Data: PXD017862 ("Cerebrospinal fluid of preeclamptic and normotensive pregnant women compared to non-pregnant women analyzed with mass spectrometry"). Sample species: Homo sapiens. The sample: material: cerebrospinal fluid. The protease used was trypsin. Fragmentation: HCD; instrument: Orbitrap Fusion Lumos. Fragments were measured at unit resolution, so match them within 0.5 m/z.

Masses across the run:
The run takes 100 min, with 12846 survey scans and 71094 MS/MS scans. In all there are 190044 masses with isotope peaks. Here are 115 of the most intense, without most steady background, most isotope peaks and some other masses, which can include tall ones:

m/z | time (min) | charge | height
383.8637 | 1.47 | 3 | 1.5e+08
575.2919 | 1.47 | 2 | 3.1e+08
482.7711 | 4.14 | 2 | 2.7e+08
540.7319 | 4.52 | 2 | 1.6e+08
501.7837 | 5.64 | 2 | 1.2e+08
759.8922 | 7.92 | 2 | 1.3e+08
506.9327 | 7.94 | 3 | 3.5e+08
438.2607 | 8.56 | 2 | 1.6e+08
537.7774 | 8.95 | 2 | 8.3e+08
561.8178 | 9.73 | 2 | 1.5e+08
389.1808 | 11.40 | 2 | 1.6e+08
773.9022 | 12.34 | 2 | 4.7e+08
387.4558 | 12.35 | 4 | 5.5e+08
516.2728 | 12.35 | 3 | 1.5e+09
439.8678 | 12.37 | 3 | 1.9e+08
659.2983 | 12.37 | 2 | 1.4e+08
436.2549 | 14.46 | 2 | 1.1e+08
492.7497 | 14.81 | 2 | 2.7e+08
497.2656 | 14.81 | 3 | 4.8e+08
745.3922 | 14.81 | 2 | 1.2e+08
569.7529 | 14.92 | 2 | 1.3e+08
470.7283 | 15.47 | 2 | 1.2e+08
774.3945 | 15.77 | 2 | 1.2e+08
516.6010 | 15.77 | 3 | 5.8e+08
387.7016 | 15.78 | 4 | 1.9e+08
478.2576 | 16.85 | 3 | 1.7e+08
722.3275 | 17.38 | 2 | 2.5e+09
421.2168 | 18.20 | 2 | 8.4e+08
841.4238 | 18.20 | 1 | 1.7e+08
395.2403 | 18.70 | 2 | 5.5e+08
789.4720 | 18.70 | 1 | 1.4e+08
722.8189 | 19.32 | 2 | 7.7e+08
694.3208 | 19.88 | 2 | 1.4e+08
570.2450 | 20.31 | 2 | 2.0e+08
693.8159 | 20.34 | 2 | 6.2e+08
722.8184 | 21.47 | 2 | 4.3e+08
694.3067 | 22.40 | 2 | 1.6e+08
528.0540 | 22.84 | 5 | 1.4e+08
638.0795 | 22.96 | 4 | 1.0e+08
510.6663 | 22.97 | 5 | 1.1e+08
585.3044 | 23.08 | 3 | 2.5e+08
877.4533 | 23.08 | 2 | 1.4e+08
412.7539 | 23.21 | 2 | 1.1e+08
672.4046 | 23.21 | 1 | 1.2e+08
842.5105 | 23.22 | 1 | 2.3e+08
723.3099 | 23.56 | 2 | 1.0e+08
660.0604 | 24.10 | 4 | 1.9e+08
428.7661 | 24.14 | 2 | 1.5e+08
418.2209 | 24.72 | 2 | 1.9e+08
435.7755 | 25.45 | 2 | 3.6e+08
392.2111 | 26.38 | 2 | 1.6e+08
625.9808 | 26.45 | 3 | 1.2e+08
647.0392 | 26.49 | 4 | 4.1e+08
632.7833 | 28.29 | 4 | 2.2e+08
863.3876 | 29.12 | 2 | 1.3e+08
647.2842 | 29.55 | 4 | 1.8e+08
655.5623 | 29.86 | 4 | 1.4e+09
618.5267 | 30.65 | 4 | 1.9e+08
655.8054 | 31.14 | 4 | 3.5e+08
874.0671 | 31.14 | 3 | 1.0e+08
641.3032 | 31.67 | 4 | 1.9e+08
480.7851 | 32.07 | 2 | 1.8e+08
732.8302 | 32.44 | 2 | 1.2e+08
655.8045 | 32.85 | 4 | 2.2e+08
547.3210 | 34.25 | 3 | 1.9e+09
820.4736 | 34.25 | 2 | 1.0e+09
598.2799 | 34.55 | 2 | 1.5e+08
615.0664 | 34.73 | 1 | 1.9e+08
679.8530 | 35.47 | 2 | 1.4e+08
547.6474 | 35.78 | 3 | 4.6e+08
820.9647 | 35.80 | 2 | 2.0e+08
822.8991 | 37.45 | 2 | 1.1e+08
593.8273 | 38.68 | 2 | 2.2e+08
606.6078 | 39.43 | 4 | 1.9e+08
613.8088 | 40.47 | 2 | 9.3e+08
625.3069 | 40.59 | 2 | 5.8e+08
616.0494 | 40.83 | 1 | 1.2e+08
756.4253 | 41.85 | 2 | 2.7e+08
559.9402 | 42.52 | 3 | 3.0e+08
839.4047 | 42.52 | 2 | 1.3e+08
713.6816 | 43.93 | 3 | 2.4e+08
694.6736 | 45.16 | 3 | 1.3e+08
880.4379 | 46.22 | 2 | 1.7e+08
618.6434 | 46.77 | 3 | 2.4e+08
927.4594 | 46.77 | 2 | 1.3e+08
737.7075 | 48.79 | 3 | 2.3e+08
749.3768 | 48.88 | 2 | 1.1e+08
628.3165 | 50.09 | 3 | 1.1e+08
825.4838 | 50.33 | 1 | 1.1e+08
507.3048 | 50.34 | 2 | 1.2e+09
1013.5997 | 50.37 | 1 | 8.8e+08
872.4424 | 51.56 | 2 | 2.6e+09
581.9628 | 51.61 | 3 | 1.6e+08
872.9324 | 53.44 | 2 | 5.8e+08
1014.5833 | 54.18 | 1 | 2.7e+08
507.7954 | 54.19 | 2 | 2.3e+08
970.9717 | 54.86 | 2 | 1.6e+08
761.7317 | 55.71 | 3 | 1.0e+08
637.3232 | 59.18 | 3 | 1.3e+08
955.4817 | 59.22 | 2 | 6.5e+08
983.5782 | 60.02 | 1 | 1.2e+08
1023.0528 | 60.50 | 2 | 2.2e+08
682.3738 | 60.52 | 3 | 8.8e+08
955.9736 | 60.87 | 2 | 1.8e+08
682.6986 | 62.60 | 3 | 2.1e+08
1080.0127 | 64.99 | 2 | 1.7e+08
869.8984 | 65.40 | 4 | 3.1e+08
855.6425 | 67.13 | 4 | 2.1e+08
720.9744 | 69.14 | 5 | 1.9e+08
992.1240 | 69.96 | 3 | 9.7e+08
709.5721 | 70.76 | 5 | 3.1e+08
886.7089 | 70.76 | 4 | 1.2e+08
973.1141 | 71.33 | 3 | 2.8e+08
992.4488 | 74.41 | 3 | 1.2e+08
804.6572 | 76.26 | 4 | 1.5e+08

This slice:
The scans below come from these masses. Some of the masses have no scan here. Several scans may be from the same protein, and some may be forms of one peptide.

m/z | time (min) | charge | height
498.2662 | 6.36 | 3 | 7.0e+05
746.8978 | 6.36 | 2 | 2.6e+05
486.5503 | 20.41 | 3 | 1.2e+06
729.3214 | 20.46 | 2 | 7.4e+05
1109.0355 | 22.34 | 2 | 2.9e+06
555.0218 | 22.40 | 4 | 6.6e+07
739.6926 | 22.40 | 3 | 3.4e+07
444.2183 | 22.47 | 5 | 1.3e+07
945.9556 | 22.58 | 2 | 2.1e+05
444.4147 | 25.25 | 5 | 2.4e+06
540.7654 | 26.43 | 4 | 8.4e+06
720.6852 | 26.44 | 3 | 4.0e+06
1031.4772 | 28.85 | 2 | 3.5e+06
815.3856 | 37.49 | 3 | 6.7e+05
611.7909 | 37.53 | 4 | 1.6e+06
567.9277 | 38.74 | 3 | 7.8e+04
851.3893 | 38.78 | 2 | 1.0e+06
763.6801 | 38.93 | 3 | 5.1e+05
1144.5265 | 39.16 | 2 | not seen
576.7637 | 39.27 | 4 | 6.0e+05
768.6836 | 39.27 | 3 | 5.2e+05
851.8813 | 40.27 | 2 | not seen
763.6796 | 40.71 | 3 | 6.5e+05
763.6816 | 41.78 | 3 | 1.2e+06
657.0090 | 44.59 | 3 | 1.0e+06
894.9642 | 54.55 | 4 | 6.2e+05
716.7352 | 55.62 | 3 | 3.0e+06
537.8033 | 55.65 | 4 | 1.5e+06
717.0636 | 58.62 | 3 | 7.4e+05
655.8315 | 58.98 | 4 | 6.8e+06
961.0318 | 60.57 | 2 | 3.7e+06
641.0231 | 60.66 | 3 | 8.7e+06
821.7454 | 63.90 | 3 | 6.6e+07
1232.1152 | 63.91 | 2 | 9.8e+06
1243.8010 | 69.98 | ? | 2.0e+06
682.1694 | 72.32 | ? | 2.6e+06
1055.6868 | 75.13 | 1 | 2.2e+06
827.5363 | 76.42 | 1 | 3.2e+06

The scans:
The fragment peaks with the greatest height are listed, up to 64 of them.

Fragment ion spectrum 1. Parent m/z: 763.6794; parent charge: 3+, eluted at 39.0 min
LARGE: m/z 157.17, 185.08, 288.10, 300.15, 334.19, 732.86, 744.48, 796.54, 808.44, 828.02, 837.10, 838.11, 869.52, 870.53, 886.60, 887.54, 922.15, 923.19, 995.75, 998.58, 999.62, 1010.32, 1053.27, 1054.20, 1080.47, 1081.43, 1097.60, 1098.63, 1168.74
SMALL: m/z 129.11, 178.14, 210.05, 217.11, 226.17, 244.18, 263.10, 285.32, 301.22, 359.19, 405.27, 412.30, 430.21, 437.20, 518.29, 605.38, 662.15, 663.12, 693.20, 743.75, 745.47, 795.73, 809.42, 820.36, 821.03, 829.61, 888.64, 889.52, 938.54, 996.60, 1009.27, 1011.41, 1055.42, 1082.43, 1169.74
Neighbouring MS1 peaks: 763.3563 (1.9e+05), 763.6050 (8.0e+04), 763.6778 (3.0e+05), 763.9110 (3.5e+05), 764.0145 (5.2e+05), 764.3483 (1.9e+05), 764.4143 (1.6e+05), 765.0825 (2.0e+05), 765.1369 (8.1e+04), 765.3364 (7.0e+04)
What it could be:
1) ALDFAVGEYNKASN(deam)DMYHSR, 75%
From: Cystatin-C (CST3, P01034), if the peptide is right
Fragment ions:
837.10 y14++
886.60 y15++
1053.27 y18++
922.15 y16++
157.17 a2 or y1-H2O
1081.43 y9
300.15 b3
995.75 y17++
1010.32 y8
808.44 y13++ or y6
185.08 b2
1080.47 b10
1011.41 y8 13C
1082.43 y9 13C
693.20 y5
605.38 y10++
743.75 y12++
518.29 b5
662.15 y11++

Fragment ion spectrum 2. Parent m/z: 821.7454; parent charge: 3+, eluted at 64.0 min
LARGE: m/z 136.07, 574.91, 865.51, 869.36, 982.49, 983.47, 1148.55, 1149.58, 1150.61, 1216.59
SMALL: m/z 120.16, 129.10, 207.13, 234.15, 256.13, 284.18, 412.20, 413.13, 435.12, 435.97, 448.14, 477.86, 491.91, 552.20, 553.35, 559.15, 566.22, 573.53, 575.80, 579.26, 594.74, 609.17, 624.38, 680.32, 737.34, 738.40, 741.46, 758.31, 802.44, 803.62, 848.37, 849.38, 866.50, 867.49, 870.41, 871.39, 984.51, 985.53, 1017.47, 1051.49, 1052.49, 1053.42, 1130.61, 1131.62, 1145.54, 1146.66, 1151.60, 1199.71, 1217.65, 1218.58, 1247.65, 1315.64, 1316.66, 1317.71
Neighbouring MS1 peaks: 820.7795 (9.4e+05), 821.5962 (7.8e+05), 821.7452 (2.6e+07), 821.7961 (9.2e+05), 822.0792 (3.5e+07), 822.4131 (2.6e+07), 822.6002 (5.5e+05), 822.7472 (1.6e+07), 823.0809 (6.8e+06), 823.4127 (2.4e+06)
What it could be:
1) KAFC(cam)SFQIYAVPWQGTMTLSK, 99%
From: Cystatin-C (CST3, P01034)
Fragment ions:
1148.55 y10
1149.58 y10 13C
574.91 y10++
982.49 b8
1216.59 b10
136.07 immonium Y
869.36 b7
983.47 b8 13C
865.51 y8
1217.65 b10 13C
737.34 y7
1315.64 b11
1316.66 b11 13C
1051.49 y9
848.37 y8-NH3
738.40 y7 13C
870.41 b7 13C
491.91 b8++
129.10 y1-H2O
1145.54 b9
741.46 y13++ or b6
1130.61 y10-H2O
1052.49 y9 13C
866.50 y8 13C
849.38 y8-NH3 13C
1146.66 b9 13C
234.15 y2
435.12 b7++
624.38 y11++
120.16 immonium F
1247.65 y11
579.26 y5
1131.62 y10-H2O 13C
448.14 y4
680.32 y6

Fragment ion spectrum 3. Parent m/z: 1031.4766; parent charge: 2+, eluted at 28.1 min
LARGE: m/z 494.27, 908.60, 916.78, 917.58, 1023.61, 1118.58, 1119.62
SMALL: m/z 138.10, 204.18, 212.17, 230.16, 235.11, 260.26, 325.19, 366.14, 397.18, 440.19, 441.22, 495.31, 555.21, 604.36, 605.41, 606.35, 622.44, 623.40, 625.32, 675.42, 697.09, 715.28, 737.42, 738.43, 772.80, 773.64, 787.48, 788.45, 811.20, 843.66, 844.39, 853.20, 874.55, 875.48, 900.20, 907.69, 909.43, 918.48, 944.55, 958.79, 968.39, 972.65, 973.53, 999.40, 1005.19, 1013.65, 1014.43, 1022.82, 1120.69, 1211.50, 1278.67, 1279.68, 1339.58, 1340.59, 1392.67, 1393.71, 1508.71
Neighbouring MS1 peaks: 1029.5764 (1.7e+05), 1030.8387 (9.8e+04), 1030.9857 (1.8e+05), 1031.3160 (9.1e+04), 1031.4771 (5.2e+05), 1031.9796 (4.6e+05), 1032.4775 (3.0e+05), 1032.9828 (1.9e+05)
What it could be:
1) TQPNLDN(deam)C(cam)PFHDQPHLK, 65%
2) TQPN(deam)LDNC(cam)PFHDQPHLK, 15%
3) TQPNLDNC(cam)PFHDQ(deam)PHLK, 10%
These differ only in where the modification sits.
From: Cystatin-C (CST3, P01034)
Fragment ions, taking the likeliest candidate:
916.78 y15++
1118.58 y9
1119.62 y9 13C
494.27 y4
737.42 y6
874.55 y7
230.16 b2
1022.82 parent-H2O++
212.17 b2-H2O
605.41 y5-NH3
604.36 y5-H2O
738.43 y6 13C
1393.71 y11
441.22 b4
875.48 y7 13C
495.31 y4 13C
1278.67 y10
622.44 y5
397.18 y3
1508.71 y12
260.26 y2

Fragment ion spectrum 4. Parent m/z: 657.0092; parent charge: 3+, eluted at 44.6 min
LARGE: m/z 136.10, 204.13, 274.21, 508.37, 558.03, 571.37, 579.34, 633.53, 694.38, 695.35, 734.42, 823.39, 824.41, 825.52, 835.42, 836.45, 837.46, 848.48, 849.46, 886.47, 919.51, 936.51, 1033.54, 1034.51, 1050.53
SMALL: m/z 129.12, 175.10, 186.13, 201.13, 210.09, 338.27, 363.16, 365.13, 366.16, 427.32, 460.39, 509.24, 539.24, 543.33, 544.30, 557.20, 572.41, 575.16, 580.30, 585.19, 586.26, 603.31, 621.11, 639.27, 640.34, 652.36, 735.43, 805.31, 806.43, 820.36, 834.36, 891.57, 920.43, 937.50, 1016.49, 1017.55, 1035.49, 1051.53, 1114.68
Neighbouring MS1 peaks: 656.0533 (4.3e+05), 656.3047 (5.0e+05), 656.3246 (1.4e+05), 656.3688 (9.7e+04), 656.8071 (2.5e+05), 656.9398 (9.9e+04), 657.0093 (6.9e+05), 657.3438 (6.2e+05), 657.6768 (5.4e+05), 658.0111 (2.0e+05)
What it could be:
1) SRLTIYNANIEDAGIYR, 99%
From: Neural cell adhesion molecule 2 (NCAM2, O15394)
Fragment ions:
823.39 y7
694.38 y6
1033.54 b9
824.41 y7 13C
579.34 y5
1034.51 b9 13C
571.37 b5
508.37 y4
136.10 immonium Y
848.48 b7
936.51 y8
695.35 y6 13C
734.42 b6
919.51 b8
1050.53 y9
920.43 b8 13C
580.30 y5 13C
937.50 y8 13C
543.33 a5
572.41 b5 13C
1051.53 y9 13C
338.27 y2
175.10 y1

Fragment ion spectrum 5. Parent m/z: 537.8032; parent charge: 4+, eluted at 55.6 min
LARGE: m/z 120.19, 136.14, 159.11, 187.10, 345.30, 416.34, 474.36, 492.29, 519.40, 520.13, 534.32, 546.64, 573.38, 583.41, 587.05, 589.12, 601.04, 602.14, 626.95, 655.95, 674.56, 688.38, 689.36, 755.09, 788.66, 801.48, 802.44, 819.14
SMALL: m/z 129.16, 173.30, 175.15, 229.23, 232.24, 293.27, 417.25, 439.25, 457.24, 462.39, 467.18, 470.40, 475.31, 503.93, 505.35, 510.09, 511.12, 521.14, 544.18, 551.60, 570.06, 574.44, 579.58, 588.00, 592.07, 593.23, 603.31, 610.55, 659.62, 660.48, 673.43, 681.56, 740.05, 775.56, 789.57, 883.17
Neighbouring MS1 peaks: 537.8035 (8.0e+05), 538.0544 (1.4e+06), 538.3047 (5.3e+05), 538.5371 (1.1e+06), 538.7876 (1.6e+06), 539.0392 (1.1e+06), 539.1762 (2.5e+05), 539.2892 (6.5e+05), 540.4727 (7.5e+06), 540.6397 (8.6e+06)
What it could be:
1) ARKQIVAGVNYFLDVELGR, 99%
From: Cystatin-C (CST3, P01034)
Fragment ions:
688.38 y6
601.04 b11++
120.19 immonium F
519.40 b10++
474.36 y4
801.48 y7
573.38 y5
345.30 y3
689.36 y6 13C
136.14 immonium Y
674.56 b12++
788.66 b14++
802.44 y7 13C
475.31 y4 13C
574.44 y5 13C
592.07 b11-H2O++
462.39 b9++
175.15 y1
457.24 y4-NH3
232.24 y2
173.30 y3++

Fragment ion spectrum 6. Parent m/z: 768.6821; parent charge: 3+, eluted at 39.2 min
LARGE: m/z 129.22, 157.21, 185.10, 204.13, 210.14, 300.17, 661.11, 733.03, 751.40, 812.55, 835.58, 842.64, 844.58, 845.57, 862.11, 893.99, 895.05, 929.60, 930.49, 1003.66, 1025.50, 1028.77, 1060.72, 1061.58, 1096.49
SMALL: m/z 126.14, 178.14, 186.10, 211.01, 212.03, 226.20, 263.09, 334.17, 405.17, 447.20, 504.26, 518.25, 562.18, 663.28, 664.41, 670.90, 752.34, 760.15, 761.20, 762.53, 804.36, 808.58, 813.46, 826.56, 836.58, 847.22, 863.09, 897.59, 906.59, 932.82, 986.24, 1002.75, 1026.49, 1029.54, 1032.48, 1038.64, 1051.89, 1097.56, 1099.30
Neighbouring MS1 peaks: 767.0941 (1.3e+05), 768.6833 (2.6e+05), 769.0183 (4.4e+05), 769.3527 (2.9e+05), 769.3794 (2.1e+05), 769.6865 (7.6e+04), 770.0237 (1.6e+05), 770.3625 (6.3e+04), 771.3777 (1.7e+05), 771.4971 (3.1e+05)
What it could be:
1) ALDFAVGEYNKASNDM(ox)YHSR, 90%
From: Cystatin-C (CST3, P01034)
Fragment ions:
844.58 y14++
893.99 y15++
929.60 y16++
1060.72 y18++
300.17 b3
751.40 y12++
157.21 a2 or y1-H2O
1025.50 y8
185.10 b2
1096.49 y9
562.18 y4
518.25 b5
447.20 b4
1097.56 y9 13C
1026.49 y8 13C

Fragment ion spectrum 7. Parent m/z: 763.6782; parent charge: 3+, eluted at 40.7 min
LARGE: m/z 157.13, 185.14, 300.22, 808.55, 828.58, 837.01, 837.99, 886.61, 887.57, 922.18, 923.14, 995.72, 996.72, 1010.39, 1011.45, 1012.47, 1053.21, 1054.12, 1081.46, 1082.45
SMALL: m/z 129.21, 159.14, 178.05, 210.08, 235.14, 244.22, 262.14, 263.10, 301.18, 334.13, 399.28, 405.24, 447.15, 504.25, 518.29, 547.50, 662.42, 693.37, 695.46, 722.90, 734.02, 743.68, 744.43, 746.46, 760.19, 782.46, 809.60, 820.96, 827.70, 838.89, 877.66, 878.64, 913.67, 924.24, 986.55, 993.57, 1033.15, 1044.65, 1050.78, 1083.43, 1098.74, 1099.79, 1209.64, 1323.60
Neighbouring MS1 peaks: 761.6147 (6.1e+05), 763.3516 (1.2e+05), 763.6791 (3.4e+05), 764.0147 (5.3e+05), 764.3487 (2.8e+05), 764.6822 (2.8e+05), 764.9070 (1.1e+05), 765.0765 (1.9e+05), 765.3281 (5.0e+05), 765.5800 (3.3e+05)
Relative to scan 6, the neutral mass is about 15.01 Da lighter. Recurring here: that scan's b2, b3, b4 and b5. Moved by the same mass, divided by the ion's charge: that scan's y8 to 1010.39, y9 to 1081.46, y14++ to 837.01, y15++ to 886.61, y16++ to 922.18.
What it could be:
1) ALDFAVGEYNKASN(deam)DMYHSR, 85%
From: Cystatin-C (CST3, P01034)
Fragment ions:
837.01 y14++
1053.21 y18++
922.18 y16++
886.61 y15++
995.72 y17++
157.13 a2 or y1-H2O
1081.46 y9
300.22 b3
1010.39 y8
808.55 y13++
185.14 b2
1082.45 y9 13C
693.37 y5
662.42 y11++
518.29 b5
1209.64 y10
447.15 b4
399.28 y3
262.14 y2
1323.60 y11
986.55 y17-H2O++

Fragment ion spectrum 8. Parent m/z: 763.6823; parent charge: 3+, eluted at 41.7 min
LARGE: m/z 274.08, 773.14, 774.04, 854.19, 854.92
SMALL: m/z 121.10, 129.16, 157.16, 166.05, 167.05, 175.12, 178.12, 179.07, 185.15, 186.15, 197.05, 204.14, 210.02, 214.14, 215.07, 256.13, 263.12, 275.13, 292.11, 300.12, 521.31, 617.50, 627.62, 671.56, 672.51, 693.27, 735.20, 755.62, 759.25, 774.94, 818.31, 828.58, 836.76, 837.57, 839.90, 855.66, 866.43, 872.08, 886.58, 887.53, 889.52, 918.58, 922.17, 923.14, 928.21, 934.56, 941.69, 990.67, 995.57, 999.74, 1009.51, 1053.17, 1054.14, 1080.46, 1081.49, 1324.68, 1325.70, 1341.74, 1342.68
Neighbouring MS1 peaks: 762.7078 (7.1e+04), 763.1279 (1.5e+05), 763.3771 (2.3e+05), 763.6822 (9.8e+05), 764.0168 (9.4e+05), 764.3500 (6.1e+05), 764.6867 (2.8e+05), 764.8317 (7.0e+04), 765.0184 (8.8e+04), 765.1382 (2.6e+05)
The same precursor as scan 7. A modification may sit on another residue here, which would move the fragments between the two sites. The peaks in common include that scan's b3, y14++, y15++, y17++ and y18++.
What it could be:
1) ALDFAVGEYN(deam)KASNDMYHSR, 65%
2) ALDFAVGEYNKASN(deam)DMYHSR, 20%
These differ only in where the modification sits.
From: Cystatin-C (CST3, P01034), if the peptide is right
Fragment ions, taking the likeliest candidate:
855.66 b16-H2O++
1053.17 y18++
886.58 y15++
167.05 b2-H2O
836.76 y14++
995.57 y17++
300.12 b3
1009.51 y8
1080.46 y9

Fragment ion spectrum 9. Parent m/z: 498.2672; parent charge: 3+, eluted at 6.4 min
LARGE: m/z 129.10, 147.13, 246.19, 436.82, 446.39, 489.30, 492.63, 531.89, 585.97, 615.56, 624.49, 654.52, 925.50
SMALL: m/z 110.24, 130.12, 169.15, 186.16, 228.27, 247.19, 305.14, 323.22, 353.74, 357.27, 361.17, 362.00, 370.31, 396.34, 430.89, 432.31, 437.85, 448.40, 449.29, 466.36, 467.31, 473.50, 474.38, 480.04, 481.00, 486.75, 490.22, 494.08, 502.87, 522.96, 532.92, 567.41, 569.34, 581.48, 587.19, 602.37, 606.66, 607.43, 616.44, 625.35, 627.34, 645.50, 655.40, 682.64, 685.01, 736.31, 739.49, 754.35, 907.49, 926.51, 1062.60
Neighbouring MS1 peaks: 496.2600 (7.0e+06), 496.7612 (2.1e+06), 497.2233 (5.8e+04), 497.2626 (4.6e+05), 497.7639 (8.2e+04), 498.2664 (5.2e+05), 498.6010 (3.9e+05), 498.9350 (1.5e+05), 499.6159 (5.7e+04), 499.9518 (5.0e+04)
What it could be:
1) GQHGSSSLHIKDVK, 99%
From: Neural cell adhesion molecule 2 (NCAM2, O15394)
Fragment ions:
246.19 y2
624.49 b12++
654.52 y12++
436.82 y12+++
585.97 y11++
129.10 y1-H2O
147.13 y1
615.56 b12-H2O++
446.39 b9++
489.30 y4
186.16 b2
467.31 b5
602.37 y5
754.35 b8
370.31 y6++
323.22 b3
305.14 b3-H2O
739.49 y6
361.17 y3
736.31 b8-H2O
502.87 b10++

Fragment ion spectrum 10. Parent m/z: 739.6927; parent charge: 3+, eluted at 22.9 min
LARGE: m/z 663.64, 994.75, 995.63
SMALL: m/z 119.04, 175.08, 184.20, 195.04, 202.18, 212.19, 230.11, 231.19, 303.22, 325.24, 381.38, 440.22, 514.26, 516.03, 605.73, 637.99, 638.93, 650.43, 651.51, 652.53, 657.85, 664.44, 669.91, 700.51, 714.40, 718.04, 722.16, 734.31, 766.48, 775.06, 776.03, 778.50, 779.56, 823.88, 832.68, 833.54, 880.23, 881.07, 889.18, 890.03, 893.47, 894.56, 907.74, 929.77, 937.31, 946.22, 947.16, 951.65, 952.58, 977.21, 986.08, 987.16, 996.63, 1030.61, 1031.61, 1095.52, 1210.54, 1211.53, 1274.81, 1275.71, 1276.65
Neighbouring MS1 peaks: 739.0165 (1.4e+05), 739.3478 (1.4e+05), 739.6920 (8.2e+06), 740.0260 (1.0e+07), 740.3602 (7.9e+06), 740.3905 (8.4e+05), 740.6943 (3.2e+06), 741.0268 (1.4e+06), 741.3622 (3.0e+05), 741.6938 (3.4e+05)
What it could be:
1) TQPNLDNC(cam)PFHDQPHLKR, 99%
From: Cystatin-C (CST3, P01034)
Fragment ions:
994.75 y16++
663.64 y16+++
889.18 y14++
230.11 b2
775.06 y12++
832.68 y13++ or b14++
946.22 y15++
778.50 y6
212.19 b2-H2O
1274.81 y10
637.99 y10++
893.47 y7
650.43 y5
175.08 y1
1275.71 y10 13C
718.04 y11++
894.56 y7 13C
779.56 y6 13C
1030.61 y8
303.22 y2
1031.61 y8 13C

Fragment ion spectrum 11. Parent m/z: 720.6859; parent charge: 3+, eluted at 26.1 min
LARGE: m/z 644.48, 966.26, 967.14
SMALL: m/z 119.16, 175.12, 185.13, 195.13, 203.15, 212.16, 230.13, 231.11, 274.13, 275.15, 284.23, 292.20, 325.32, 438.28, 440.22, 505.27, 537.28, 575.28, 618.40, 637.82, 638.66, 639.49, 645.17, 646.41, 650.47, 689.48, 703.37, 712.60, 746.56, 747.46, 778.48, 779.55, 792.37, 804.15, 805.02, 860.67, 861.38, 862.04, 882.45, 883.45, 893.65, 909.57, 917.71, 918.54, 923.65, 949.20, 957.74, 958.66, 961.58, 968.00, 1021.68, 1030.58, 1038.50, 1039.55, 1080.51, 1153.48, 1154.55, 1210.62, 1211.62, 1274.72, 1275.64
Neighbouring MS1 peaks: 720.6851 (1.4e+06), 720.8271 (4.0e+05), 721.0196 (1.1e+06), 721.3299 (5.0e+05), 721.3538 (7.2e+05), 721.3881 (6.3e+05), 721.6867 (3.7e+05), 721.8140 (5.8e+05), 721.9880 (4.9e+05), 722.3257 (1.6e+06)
Compared with scan 10, this peptide measures about 57.02 Da lighter. The peaks in common include that scan's b2, y1, y5, y6, y7, y8, y10 and y10++. Shifted by that mass, divided by the ion's charge: scan 10's y11++ to 689.48, y12++ to 746.56, y14++ to 860.67, y15++ to 917.71, y16++ to 966.26.
What it could be:
1) TQPNLDNCPFHDQPHLKR, 99%
From: Cystatin-C (CST3, P01034)
Fragment ions:
966.26 y16++
644.48 y16+++
230.13 b2
804.15 y13++
689.48 y11++
860.67 y14++
917.71 y15++
746.56 y12++
638.66 y16-H2O+++ or y16-NH3+++
778.48 y6
212.16 b2-H2O
650.47 y5
175.12 y1
1274.72 y10
1275.64 y10 13C
893.65 y7
637.82 y10++
779.55 y6 13C
537.28 b5-NH3
1030.58 y8

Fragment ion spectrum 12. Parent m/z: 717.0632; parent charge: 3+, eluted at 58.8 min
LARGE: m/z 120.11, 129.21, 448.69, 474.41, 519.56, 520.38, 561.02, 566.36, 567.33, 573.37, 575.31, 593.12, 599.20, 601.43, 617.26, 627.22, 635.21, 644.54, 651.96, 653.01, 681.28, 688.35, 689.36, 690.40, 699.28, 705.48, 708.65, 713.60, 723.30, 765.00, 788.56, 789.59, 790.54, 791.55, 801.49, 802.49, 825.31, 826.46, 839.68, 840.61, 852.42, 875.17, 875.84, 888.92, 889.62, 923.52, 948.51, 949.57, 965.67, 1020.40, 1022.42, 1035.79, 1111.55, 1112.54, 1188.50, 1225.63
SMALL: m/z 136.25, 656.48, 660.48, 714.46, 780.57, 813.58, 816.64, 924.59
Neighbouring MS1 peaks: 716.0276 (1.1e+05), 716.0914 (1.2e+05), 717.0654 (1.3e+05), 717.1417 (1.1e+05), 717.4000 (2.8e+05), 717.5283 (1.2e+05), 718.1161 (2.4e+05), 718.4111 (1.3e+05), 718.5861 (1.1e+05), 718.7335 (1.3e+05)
Relative to scan 5, the neutral mass is about 0.98 Da heavier. The peaks in common include scan 5's b11++, y4, y5, y6 and y7.
What it could be:
1) ARKQ(deam)IVAGVNYFLDVELGR, 60%
2) AR(cit)KQIVAGVNYFLDVELGR, 15%
These differ only in where the modification sits.
From: Cystatin-C (CST3, P01034), if the peptide is right
Fragment ions, taking the likeliest candidate:
801.49 y7
948.51 y8
688.35 y6
802.49 y7 13C
601.43 b11++
573.37 y5
120.11 immonium F
689.36 y6 13C
949.57 y8 13C
1111.55 y9
1225.63 y10
474.41 y4

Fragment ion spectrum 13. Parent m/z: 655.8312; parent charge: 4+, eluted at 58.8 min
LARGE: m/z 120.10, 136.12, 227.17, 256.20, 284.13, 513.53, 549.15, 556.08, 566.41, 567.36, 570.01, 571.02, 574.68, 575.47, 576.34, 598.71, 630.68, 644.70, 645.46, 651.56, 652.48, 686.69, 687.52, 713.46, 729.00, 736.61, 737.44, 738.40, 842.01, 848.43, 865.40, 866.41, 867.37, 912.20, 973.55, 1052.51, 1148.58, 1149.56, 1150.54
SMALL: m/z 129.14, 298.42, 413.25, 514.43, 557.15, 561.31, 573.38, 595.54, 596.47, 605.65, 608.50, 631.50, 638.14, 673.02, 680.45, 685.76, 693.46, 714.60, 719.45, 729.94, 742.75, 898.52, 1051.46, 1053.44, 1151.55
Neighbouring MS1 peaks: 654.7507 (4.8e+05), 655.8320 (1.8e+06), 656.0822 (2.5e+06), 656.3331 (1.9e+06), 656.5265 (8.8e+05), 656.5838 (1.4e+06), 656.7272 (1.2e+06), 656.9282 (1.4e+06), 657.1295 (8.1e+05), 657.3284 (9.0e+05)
Compared with scan 2, this peptide measures about 157.08 Da heavier. The peaks in common include scan 2's y6 and y7. Shifted by that mass, divided by the ion's charge: that scan's b7++ to 513.53 (b8++ here), b8++ to 570.01 (b9++ here).
What it could be:
1) RKAFC(cam)SFQIYAVPWQ(deam)GTMTLSK, 65%
2) RKAFC(cam)SFQ(deam)IYAVPWQGTMTLSK, 20%
These differ only in where the modification sits.
From: Cystatin-C (CST3, P01034)
Fragment ions, taking the likeliest candidate:
575.47 y10++
737.44 y7
570.01 b9++
1149.56 y10
513.53 b8++
1150.54 y10 13C
866.41 y8
686.69 b11++
136.12 immonium Y
736.61 b12++
120.10 immonium F
1052.51 y9
738.40 y7 13C
848.43 y8-H2O
867.37 y8 13C
680.45 y6
1053.44 y9 13C
561.31 y5-H2O
129.14 a1 or y1-H2O

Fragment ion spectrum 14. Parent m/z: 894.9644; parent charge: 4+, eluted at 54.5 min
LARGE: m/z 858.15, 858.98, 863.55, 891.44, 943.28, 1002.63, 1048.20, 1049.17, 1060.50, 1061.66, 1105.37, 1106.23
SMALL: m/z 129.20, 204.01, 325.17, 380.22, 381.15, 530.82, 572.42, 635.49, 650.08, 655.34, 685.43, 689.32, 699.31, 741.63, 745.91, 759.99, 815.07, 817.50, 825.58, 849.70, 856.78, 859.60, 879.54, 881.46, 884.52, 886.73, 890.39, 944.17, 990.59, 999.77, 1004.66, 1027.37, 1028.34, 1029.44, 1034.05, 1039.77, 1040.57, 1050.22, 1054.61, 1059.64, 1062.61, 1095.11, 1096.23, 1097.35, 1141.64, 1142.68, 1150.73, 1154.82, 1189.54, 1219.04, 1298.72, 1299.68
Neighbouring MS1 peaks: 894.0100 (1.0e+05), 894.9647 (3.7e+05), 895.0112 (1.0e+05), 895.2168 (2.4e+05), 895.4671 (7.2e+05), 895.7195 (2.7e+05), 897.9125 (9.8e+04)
What it could be:
1) VYKAPEEPNIQVNPLGIPVNSKEPEEVATCVGR, 90%
From: Cell surface glycoprotein MUC18 (MCAM, P43121)
Fragment ions:
858.15 y16++
1048.20 y20++
1105.37 y21++
943.28 y18++
1060.50 y10
1028.34 b9
1189.54 y11
1154.82 y22++
999.77 y19++
759.99 y14++
1219.04 y23++
1141.64 b10
1029.44 b9 13C
1298.72 b24-H2O++
817.50 b7
699.31 y20+++
530.82 y10++
635.49 b11++
1142.68 b10 13C
572.42 y16+++

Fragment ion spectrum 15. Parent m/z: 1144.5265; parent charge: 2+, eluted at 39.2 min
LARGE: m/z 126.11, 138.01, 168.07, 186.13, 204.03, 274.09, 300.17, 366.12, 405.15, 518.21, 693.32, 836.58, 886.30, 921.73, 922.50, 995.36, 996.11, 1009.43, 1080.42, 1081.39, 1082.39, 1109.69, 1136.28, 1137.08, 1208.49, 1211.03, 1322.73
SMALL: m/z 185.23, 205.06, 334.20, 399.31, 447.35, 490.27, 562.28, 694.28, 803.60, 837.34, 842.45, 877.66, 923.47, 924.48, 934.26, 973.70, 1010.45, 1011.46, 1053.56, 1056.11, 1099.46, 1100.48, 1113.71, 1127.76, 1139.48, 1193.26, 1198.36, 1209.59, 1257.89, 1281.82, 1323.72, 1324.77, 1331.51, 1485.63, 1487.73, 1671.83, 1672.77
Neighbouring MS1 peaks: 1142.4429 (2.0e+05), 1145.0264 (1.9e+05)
Compared with scan 7, this peptide measures about 0.97 Da lighter. Recurring here: that scan's b4, b5, y3, y5, y14++, y15++, y16++ and y17++.
What it could be:
1) ALDFAVGEYNKASNDMYHSR, 99%
From: Cystatin-C (CST3, P01034)
Fragment ions:
1080.42 y9
1009.43 y8
886.30 y15++
995.36 y17++
1081.39 y9 13C
836.58 y14++
693.32 y5
518.21 b5
300.17 b3
1208.49 y10
1322.73 y11
922.50 y7
921.73 y16++
1209.59 y10 13C
1010.45 y8 13C
923.47 y7 13C
447.35 b4
1485.63 y12
490.27 a5
399.31 y3
562.28 y4
694.28 y5 13C
1672.77 y14 13C
1323.72 y11 13C
185.23 b2
1671.83 y14

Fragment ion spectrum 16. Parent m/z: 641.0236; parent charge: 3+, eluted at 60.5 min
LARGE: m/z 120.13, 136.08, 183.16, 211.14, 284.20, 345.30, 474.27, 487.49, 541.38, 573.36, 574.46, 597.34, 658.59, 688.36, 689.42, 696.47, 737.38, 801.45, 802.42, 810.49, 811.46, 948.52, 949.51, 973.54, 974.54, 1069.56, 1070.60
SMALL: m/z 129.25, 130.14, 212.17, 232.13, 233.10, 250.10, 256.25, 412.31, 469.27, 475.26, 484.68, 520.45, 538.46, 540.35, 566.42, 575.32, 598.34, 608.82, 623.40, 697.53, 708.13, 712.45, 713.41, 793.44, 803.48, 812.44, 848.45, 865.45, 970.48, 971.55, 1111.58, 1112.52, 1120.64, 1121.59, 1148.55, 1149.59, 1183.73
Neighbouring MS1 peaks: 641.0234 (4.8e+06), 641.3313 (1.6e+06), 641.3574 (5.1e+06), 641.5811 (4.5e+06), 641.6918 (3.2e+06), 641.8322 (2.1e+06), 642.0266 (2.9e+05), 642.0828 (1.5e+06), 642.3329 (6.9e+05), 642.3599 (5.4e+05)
Against scan 5, this peptide measures about 227.13 Da lighter. The peaks in common include scan 5's y2, y3, y4, y5, y6 and y7. Shifted by that mass, divided by the ion's charge: that scan's b11++ to 487.49 (b9++ here).
What it could be:
1) KQIVAGVNYFLDVELGR, 99%
From: Cystatin-C (CST3, P01034)
Fragment ions:
688.36 y6
801.45 y7
136.08 immonium Y
810.49 b8
802.42 y7 13C
120.13 immonium F
948.52 y8
573.36 y5
689.42 y6 13C
973.54 b9
474.27 y4
949.51 y8 13C
811.46 b8 13C
696.47 b7
597.34 b6
487.49 b9++
345.30 y3
974.54 b9 13C
469.27 b4
129.25 b2++
475.26 y4 13C
540.35 b5
1120.64 b10
1111.58 y9
232.13 y2
598.34 b6 13C
1121.59 b10 13C

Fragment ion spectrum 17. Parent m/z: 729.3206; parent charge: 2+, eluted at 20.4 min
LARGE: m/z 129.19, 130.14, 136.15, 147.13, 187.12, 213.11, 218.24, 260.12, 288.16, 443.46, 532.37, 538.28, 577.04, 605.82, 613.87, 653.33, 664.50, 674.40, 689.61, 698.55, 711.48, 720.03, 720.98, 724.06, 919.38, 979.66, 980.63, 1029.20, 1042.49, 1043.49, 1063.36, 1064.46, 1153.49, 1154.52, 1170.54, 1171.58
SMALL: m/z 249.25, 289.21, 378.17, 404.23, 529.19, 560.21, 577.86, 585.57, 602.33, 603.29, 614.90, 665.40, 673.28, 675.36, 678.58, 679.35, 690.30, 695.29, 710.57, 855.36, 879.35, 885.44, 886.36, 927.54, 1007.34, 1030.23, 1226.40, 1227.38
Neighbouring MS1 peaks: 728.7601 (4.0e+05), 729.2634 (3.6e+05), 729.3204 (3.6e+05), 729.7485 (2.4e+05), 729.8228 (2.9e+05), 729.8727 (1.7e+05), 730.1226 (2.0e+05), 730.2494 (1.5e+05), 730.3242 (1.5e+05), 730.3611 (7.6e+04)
What it could be:
1) TWQDCEYKDAAK, 99%
From: Kininogen-1 (KNG1, P01042)
Fragment ions:
720.03 parent-H2O++
260.12 a2
129.19 y1-H2O
1170.54 y10
288.16 b2
1042.49 y9
136.15 immonium Y
1153.49 y10-NH3
147.13 y1
1171.58 y10 13C
1043.49 y9 13C
1154.52 y10-NH3 13C
532.37 y5
218.24 y2
695.29 y6
927.54 y8
289.21 y3
404.23 y4

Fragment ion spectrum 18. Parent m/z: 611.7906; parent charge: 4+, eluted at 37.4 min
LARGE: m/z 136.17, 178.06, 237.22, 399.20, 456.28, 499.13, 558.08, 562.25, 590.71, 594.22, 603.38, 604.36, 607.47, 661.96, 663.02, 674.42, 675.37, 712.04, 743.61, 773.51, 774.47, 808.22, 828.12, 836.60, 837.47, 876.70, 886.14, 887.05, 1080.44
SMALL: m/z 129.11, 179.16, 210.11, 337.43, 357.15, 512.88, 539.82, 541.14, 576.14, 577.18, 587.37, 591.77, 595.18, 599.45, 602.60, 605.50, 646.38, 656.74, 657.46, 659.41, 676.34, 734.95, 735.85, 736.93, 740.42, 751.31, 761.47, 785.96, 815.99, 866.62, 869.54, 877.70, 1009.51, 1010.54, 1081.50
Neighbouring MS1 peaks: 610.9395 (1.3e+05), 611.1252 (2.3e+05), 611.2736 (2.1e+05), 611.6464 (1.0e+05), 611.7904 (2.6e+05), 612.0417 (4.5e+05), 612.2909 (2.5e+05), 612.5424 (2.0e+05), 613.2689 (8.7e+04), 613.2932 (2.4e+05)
Compared with scan 15, this peptide measures about 156.09 Da heavier. Shared peaks include that scan's y3, y4, y8, y9, y14++ and y15++. Shifted by that mass: that scan's b3 to 456.28 (b4 here), b4 to 603.38 (b5 here), b5 to 674.42 (b6 here).
What it could be:
1) RALDFAVGEYNKASNDMYHSR, 99%
From: Cystatin-C (CST3, P01034)
Fragment ions:
836.60 y14++
674.42 b6
603.38 b5
675.37 b6 13C
456.28 b4
876.70 b16++
886.14 y15++
558.08 y14+++
1080.44 y9
562.25 y4
607.47 parent-H2O++++
743.61 y12++
399.20 y3
136.17 immonium Y
808.22 y6 or y13++
661.96 y11++
773.51 b7
129.11 a1
210.11 b2-H2O
1009.51 y8
646.38 a6
1081.50 y9 13C

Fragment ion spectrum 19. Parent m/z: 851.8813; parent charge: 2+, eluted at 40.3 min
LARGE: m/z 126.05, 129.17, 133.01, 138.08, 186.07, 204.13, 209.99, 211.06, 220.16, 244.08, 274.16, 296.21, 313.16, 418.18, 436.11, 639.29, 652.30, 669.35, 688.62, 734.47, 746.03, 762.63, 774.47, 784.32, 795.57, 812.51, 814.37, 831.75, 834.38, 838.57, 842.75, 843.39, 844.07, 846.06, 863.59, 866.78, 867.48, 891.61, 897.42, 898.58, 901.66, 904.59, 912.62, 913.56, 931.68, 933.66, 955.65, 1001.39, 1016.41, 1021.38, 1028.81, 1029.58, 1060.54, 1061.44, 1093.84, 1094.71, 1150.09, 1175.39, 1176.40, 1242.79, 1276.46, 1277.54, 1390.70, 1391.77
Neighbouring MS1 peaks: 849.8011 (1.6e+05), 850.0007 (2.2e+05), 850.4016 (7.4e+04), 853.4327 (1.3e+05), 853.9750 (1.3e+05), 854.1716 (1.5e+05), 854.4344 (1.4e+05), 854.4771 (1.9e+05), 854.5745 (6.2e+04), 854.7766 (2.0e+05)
What it could be:
1) QALNTDYLDSDYQ(deam)R, 95%
From: Endonuclease domain-containing 1 protein (ENDOD1, O94919)
Fragment ions:
842.75 parent-H2O++
669.35 y5
784.32 y6
1060.54 y8
897.42 y7
1276.46 y10
1277.54 y10 13C
1175.39 y9
1176.40 y9 13C
1390.70 y11
313.16 b3
1391.77 y11 13C
898.58 y7 13C
296.21 b3-NH3

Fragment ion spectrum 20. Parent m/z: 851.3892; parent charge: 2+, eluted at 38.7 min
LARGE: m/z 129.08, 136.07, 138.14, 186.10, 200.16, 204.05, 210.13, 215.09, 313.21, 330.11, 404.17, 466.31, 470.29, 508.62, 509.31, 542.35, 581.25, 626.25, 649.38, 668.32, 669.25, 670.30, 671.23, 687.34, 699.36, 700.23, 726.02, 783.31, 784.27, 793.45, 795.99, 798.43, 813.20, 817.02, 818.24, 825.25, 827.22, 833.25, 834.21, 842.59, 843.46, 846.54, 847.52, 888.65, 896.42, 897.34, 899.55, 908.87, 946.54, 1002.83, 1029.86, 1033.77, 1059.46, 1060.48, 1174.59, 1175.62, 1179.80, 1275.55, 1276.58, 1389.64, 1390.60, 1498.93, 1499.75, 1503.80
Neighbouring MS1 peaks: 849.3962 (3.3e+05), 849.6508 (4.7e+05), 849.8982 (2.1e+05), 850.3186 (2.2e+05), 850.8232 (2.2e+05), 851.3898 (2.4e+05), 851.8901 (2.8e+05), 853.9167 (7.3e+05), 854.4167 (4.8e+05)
What it could be:
1) QALNTDYLDSDYQR, 99%
From: Endonuclease domain-containing 1 protein (ENDOD1, O94919)
Fragment ions:
1059.46 y8
842.59 parent-H2O++
783.31 y6
668.32 y5
1174.59 y9
896.42 y7
313.21 b3
1060.48 y8 13C
1275.55 y10
784.27 y6 13C
466.31 y3
1389.64 y11
1175.62 y9 13C
200.16 b2
897.34 y7 13C
136.07 immonium Y
626.25 b6-NH3
1276.58 y10 13C
581.25 y4
1390.60 y11 13C
669.25 y5 13C

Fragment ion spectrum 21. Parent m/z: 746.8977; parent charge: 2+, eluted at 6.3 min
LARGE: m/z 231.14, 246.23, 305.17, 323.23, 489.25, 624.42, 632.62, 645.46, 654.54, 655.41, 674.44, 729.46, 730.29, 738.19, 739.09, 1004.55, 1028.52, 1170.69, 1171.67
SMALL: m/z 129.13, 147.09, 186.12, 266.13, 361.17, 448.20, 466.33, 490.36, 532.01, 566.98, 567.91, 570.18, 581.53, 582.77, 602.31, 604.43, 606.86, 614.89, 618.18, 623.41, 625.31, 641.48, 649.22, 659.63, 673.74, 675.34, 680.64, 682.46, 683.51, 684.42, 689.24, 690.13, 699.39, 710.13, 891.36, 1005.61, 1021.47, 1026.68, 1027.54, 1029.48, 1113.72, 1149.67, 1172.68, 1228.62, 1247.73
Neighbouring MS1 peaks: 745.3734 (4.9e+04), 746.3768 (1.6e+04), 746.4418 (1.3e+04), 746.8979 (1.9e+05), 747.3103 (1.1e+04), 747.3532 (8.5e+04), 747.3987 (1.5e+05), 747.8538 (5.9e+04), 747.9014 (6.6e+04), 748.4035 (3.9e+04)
Same neutral mass as scan 9, at another charge and at about the same time. Recurring here: scan 9's b3, b12++, y1, y2, y3, y4, y5 and y12++.
What it could be:
1) GQHGSSSLHIKDVK, 99%
From: Neural cell adhesion molecule 2 (NCAM2, O15394)
Fragment ions:
654.54 y12++
738.19 parent-H2O++
1170.69 y11
624.42 b12++
1171.67 y11 13C
246.23 y2
305.17 b3-H2O
323.23 b3
489.25 y4
1004.55 b10
602.31 y5
361.17 y3
1247.73 b12
1026.68 y9
186.12 b2
891.36 b9
129.13 y1-H2O
566.98 b11++
147.09 y1
1027.54 y9 13C
1113.72 y10
1005.61 b10 13C

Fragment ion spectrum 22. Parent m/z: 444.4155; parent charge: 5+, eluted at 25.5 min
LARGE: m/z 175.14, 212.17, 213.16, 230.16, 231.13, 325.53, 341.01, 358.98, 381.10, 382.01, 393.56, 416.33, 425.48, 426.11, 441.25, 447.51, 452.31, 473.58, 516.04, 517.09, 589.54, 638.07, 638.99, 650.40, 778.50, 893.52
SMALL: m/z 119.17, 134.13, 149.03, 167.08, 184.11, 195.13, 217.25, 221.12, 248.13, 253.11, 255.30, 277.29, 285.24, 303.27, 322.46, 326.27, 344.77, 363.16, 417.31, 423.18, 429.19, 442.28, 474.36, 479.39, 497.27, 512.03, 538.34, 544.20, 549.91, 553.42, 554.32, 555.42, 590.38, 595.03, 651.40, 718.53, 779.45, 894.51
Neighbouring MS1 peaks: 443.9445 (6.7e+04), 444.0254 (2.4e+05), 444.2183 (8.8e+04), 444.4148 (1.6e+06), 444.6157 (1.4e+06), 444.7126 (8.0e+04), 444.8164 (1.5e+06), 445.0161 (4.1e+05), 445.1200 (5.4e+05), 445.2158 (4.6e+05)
Against scan 10, this peptide measures about 0.98 Da heavier. Shared peaks include scan 10's b2, y1, y2, y5, y10++ and y11++.
What it could be:
1) TQPNLDNC(cam)PFHDQ(deam)PHLKR, 70%
2) TQPNLDN(deam)C(cam)PFHDQPHLKR, 15%
These differ only in where the modification sits.
From: Cystatin-C (CST3, P01034)
Fragment ions, taking the likeliest candidate:
212.17 b2-H2O
638.07 y10++
230.16 b2
650.40 y5
426.11 y10+++
589.54 y9++
175.14 y1
416.33 y3
441.25 b4
894.51 y7
553.42 y4
651.40 y5 13C
779.45 y6
303.27 y2
718.53 y11++
423.18 b4-H2O
285.24 y2-H2O
417.31 y3 13C

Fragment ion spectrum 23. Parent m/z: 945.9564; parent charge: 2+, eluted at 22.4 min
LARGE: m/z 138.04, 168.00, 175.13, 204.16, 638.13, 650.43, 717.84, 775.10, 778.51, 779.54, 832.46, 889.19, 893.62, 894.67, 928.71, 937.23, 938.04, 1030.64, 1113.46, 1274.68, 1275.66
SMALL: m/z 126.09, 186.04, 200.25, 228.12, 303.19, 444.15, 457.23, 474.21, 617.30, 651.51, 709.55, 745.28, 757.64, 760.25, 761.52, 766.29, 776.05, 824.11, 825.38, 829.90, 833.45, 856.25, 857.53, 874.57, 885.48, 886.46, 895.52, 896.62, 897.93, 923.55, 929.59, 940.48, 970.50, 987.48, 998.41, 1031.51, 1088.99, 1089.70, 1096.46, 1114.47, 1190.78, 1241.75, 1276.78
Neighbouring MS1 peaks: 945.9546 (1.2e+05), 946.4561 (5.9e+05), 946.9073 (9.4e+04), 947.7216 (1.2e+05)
Compared with scan 11, the neutral mass is about 269.14 Da lighter. Shared peaks include scan 11's y1, y5, y6, y7, y8, y10 and y10++.
What it could be:
1) NLDNC(cam)PFHDQPHLKR, 99%
From: Cystatin-C (CST3, P01034)
Fragment ions:
937.23 parent-H2O++
1274.68 y10
775.10 y12++
778.51 y6
1275.66 y10 13C
650.43 y5
893.62 y7
638.13 y10++
832.46 y13++
1113.46 b9
175.13 y1
717.84 y11++
889.19 y14++
894.67 y7 13C
1030.64 y8
779.54 y6 13C
1114.47 b9 13C
761.52 y6-NH3
617.30 b5
1031.51 y8 13C
200.25 a2
228.12 b2
651.51 y5 13C
457.23 b4
1096.46 b9-NH3
998.41 b8
303.19 y2

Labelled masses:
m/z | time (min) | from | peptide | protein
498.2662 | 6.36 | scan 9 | GQHGSSSLHIKDVK | NCAM2
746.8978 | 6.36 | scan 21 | GQHGSSSLHIKDVK | NCAM2
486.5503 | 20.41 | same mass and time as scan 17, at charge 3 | TWQDCEYKDAAK | KNG1
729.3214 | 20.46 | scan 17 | TWQDCEYKDAAK | KNG1
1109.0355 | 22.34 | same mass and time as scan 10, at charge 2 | TQPNLDNC(cam)PFHDQPHLKR | CST3
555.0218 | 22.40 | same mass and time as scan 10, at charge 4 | TQPNLDNC(cam)PFHDQPHLKR | CST3
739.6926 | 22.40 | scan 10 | TQPNLDNC(cam)PFHDQPHLKR | CST3
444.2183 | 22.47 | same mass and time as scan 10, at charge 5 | TQPNLDNC(cam)PFHDQPHLKR | CST3
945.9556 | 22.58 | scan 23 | NLDNC(cam)PFHDQPHLKR | CST3
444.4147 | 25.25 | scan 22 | TQPNLDNC(cam)PFHDQ(deam)PHLKR (site uncertain) | CST3
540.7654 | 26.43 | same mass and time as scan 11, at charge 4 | TQPNLDNCPFHDQPHLKR | CST3
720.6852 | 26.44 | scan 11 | TQPNLDNCPFHDQPHLKR | CST3
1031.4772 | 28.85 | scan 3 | TQPNLDN(deam)C(cam)PFHDQPHLK (site uncertain) | CST3
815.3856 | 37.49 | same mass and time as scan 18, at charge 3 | RALDFAVGEYNKASNDMYHSR | CST3
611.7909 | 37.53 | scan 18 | RALDFAVGEYNKASNDMYHSR | CST3
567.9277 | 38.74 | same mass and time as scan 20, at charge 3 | QALNTDYLDSDYQR | ENDOD1
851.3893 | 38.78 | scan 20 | QALNTDYLDSDYQR | ENDOD1
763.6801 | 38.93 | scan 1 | ALDFAVGEYNKASN(deam)DMYHSR (uncertain) | CST3, if the peptide is right
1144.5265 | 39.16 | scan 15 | ALDFAVGEYNKASNDMYHSR | CST3
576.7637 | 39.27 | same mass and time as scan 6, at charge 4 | ALDFAVGEYNKASNDM(ox)YHSR | CST3
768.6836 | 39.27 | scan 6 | ALDFAVGEYNKASNDM(ox)YHSR | CST3
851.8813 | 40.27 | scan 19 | QALNTDYLDSDYQ(deam)R | ENDOD1
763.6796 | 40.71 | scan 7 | ALDFAVGEYNKASN(deam)DMYHSR | CST3
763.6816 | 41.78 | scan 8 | ALDFAVGEYN(deam)KASNDMYHSR (uncertain) | CST3, if the peptide is right
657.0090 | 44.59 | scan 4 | SRLTIYNANIEDAGIYR | NCAM2
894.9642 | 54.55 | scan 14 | VYKAPEEPNIQVNPLGIPVNSKEPEEVATCVGR | MCAM
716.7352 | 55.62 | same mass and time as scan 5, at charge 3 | ARKQIVAGVNYFLDVELGR | CST3
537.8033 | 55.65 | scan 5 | ARKQIVAGVNYFLDVELGR | CST3
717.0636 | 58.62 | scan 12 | ARKQ(deam)IVAGVNYFLDVELGR (uncertain) | CST3, if the peptide is right
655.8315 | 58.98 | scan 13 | RKAFC(cam)SFQIYAVPWQ(deam)GTMTLSK (site uncertain) | CST3
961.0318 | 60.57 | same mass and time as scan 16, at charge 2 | KQIVAGVNYFLDVELGR | CST3
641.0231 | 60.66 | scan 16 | KQIVAGVNYFLDVELGR | CST3
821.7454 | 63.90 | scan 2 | KAFC(cam)SFQIYAVPWQGTMTLSK | CST3
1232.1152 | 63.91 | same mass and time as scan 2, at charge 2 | KAFC(cam)SFQIYAVPWQGTMTLSK | CST3
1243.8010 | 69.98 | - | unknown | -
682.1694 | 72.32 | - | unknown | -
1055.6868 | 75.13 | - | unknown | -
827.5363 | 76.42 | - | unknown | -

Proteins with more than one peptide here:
- Scans 2, 3, 5, 6, 7, 10, 11, 13, 15, 16, 18, 22 and 23: 9 peptides of Cystatin-C (CST3, P01034). These scans cover residues 51-71, 78-96 and 102-140 of its 146 residues. Scans 1, 8 and 12 may belong here too.
- Scans 4, 9 and 21: 2 peptides of Neural cell adhesion molecule 2 (NCAM2, O15394). These scans cover residues 76-92 and 358-371 of its 837 residues.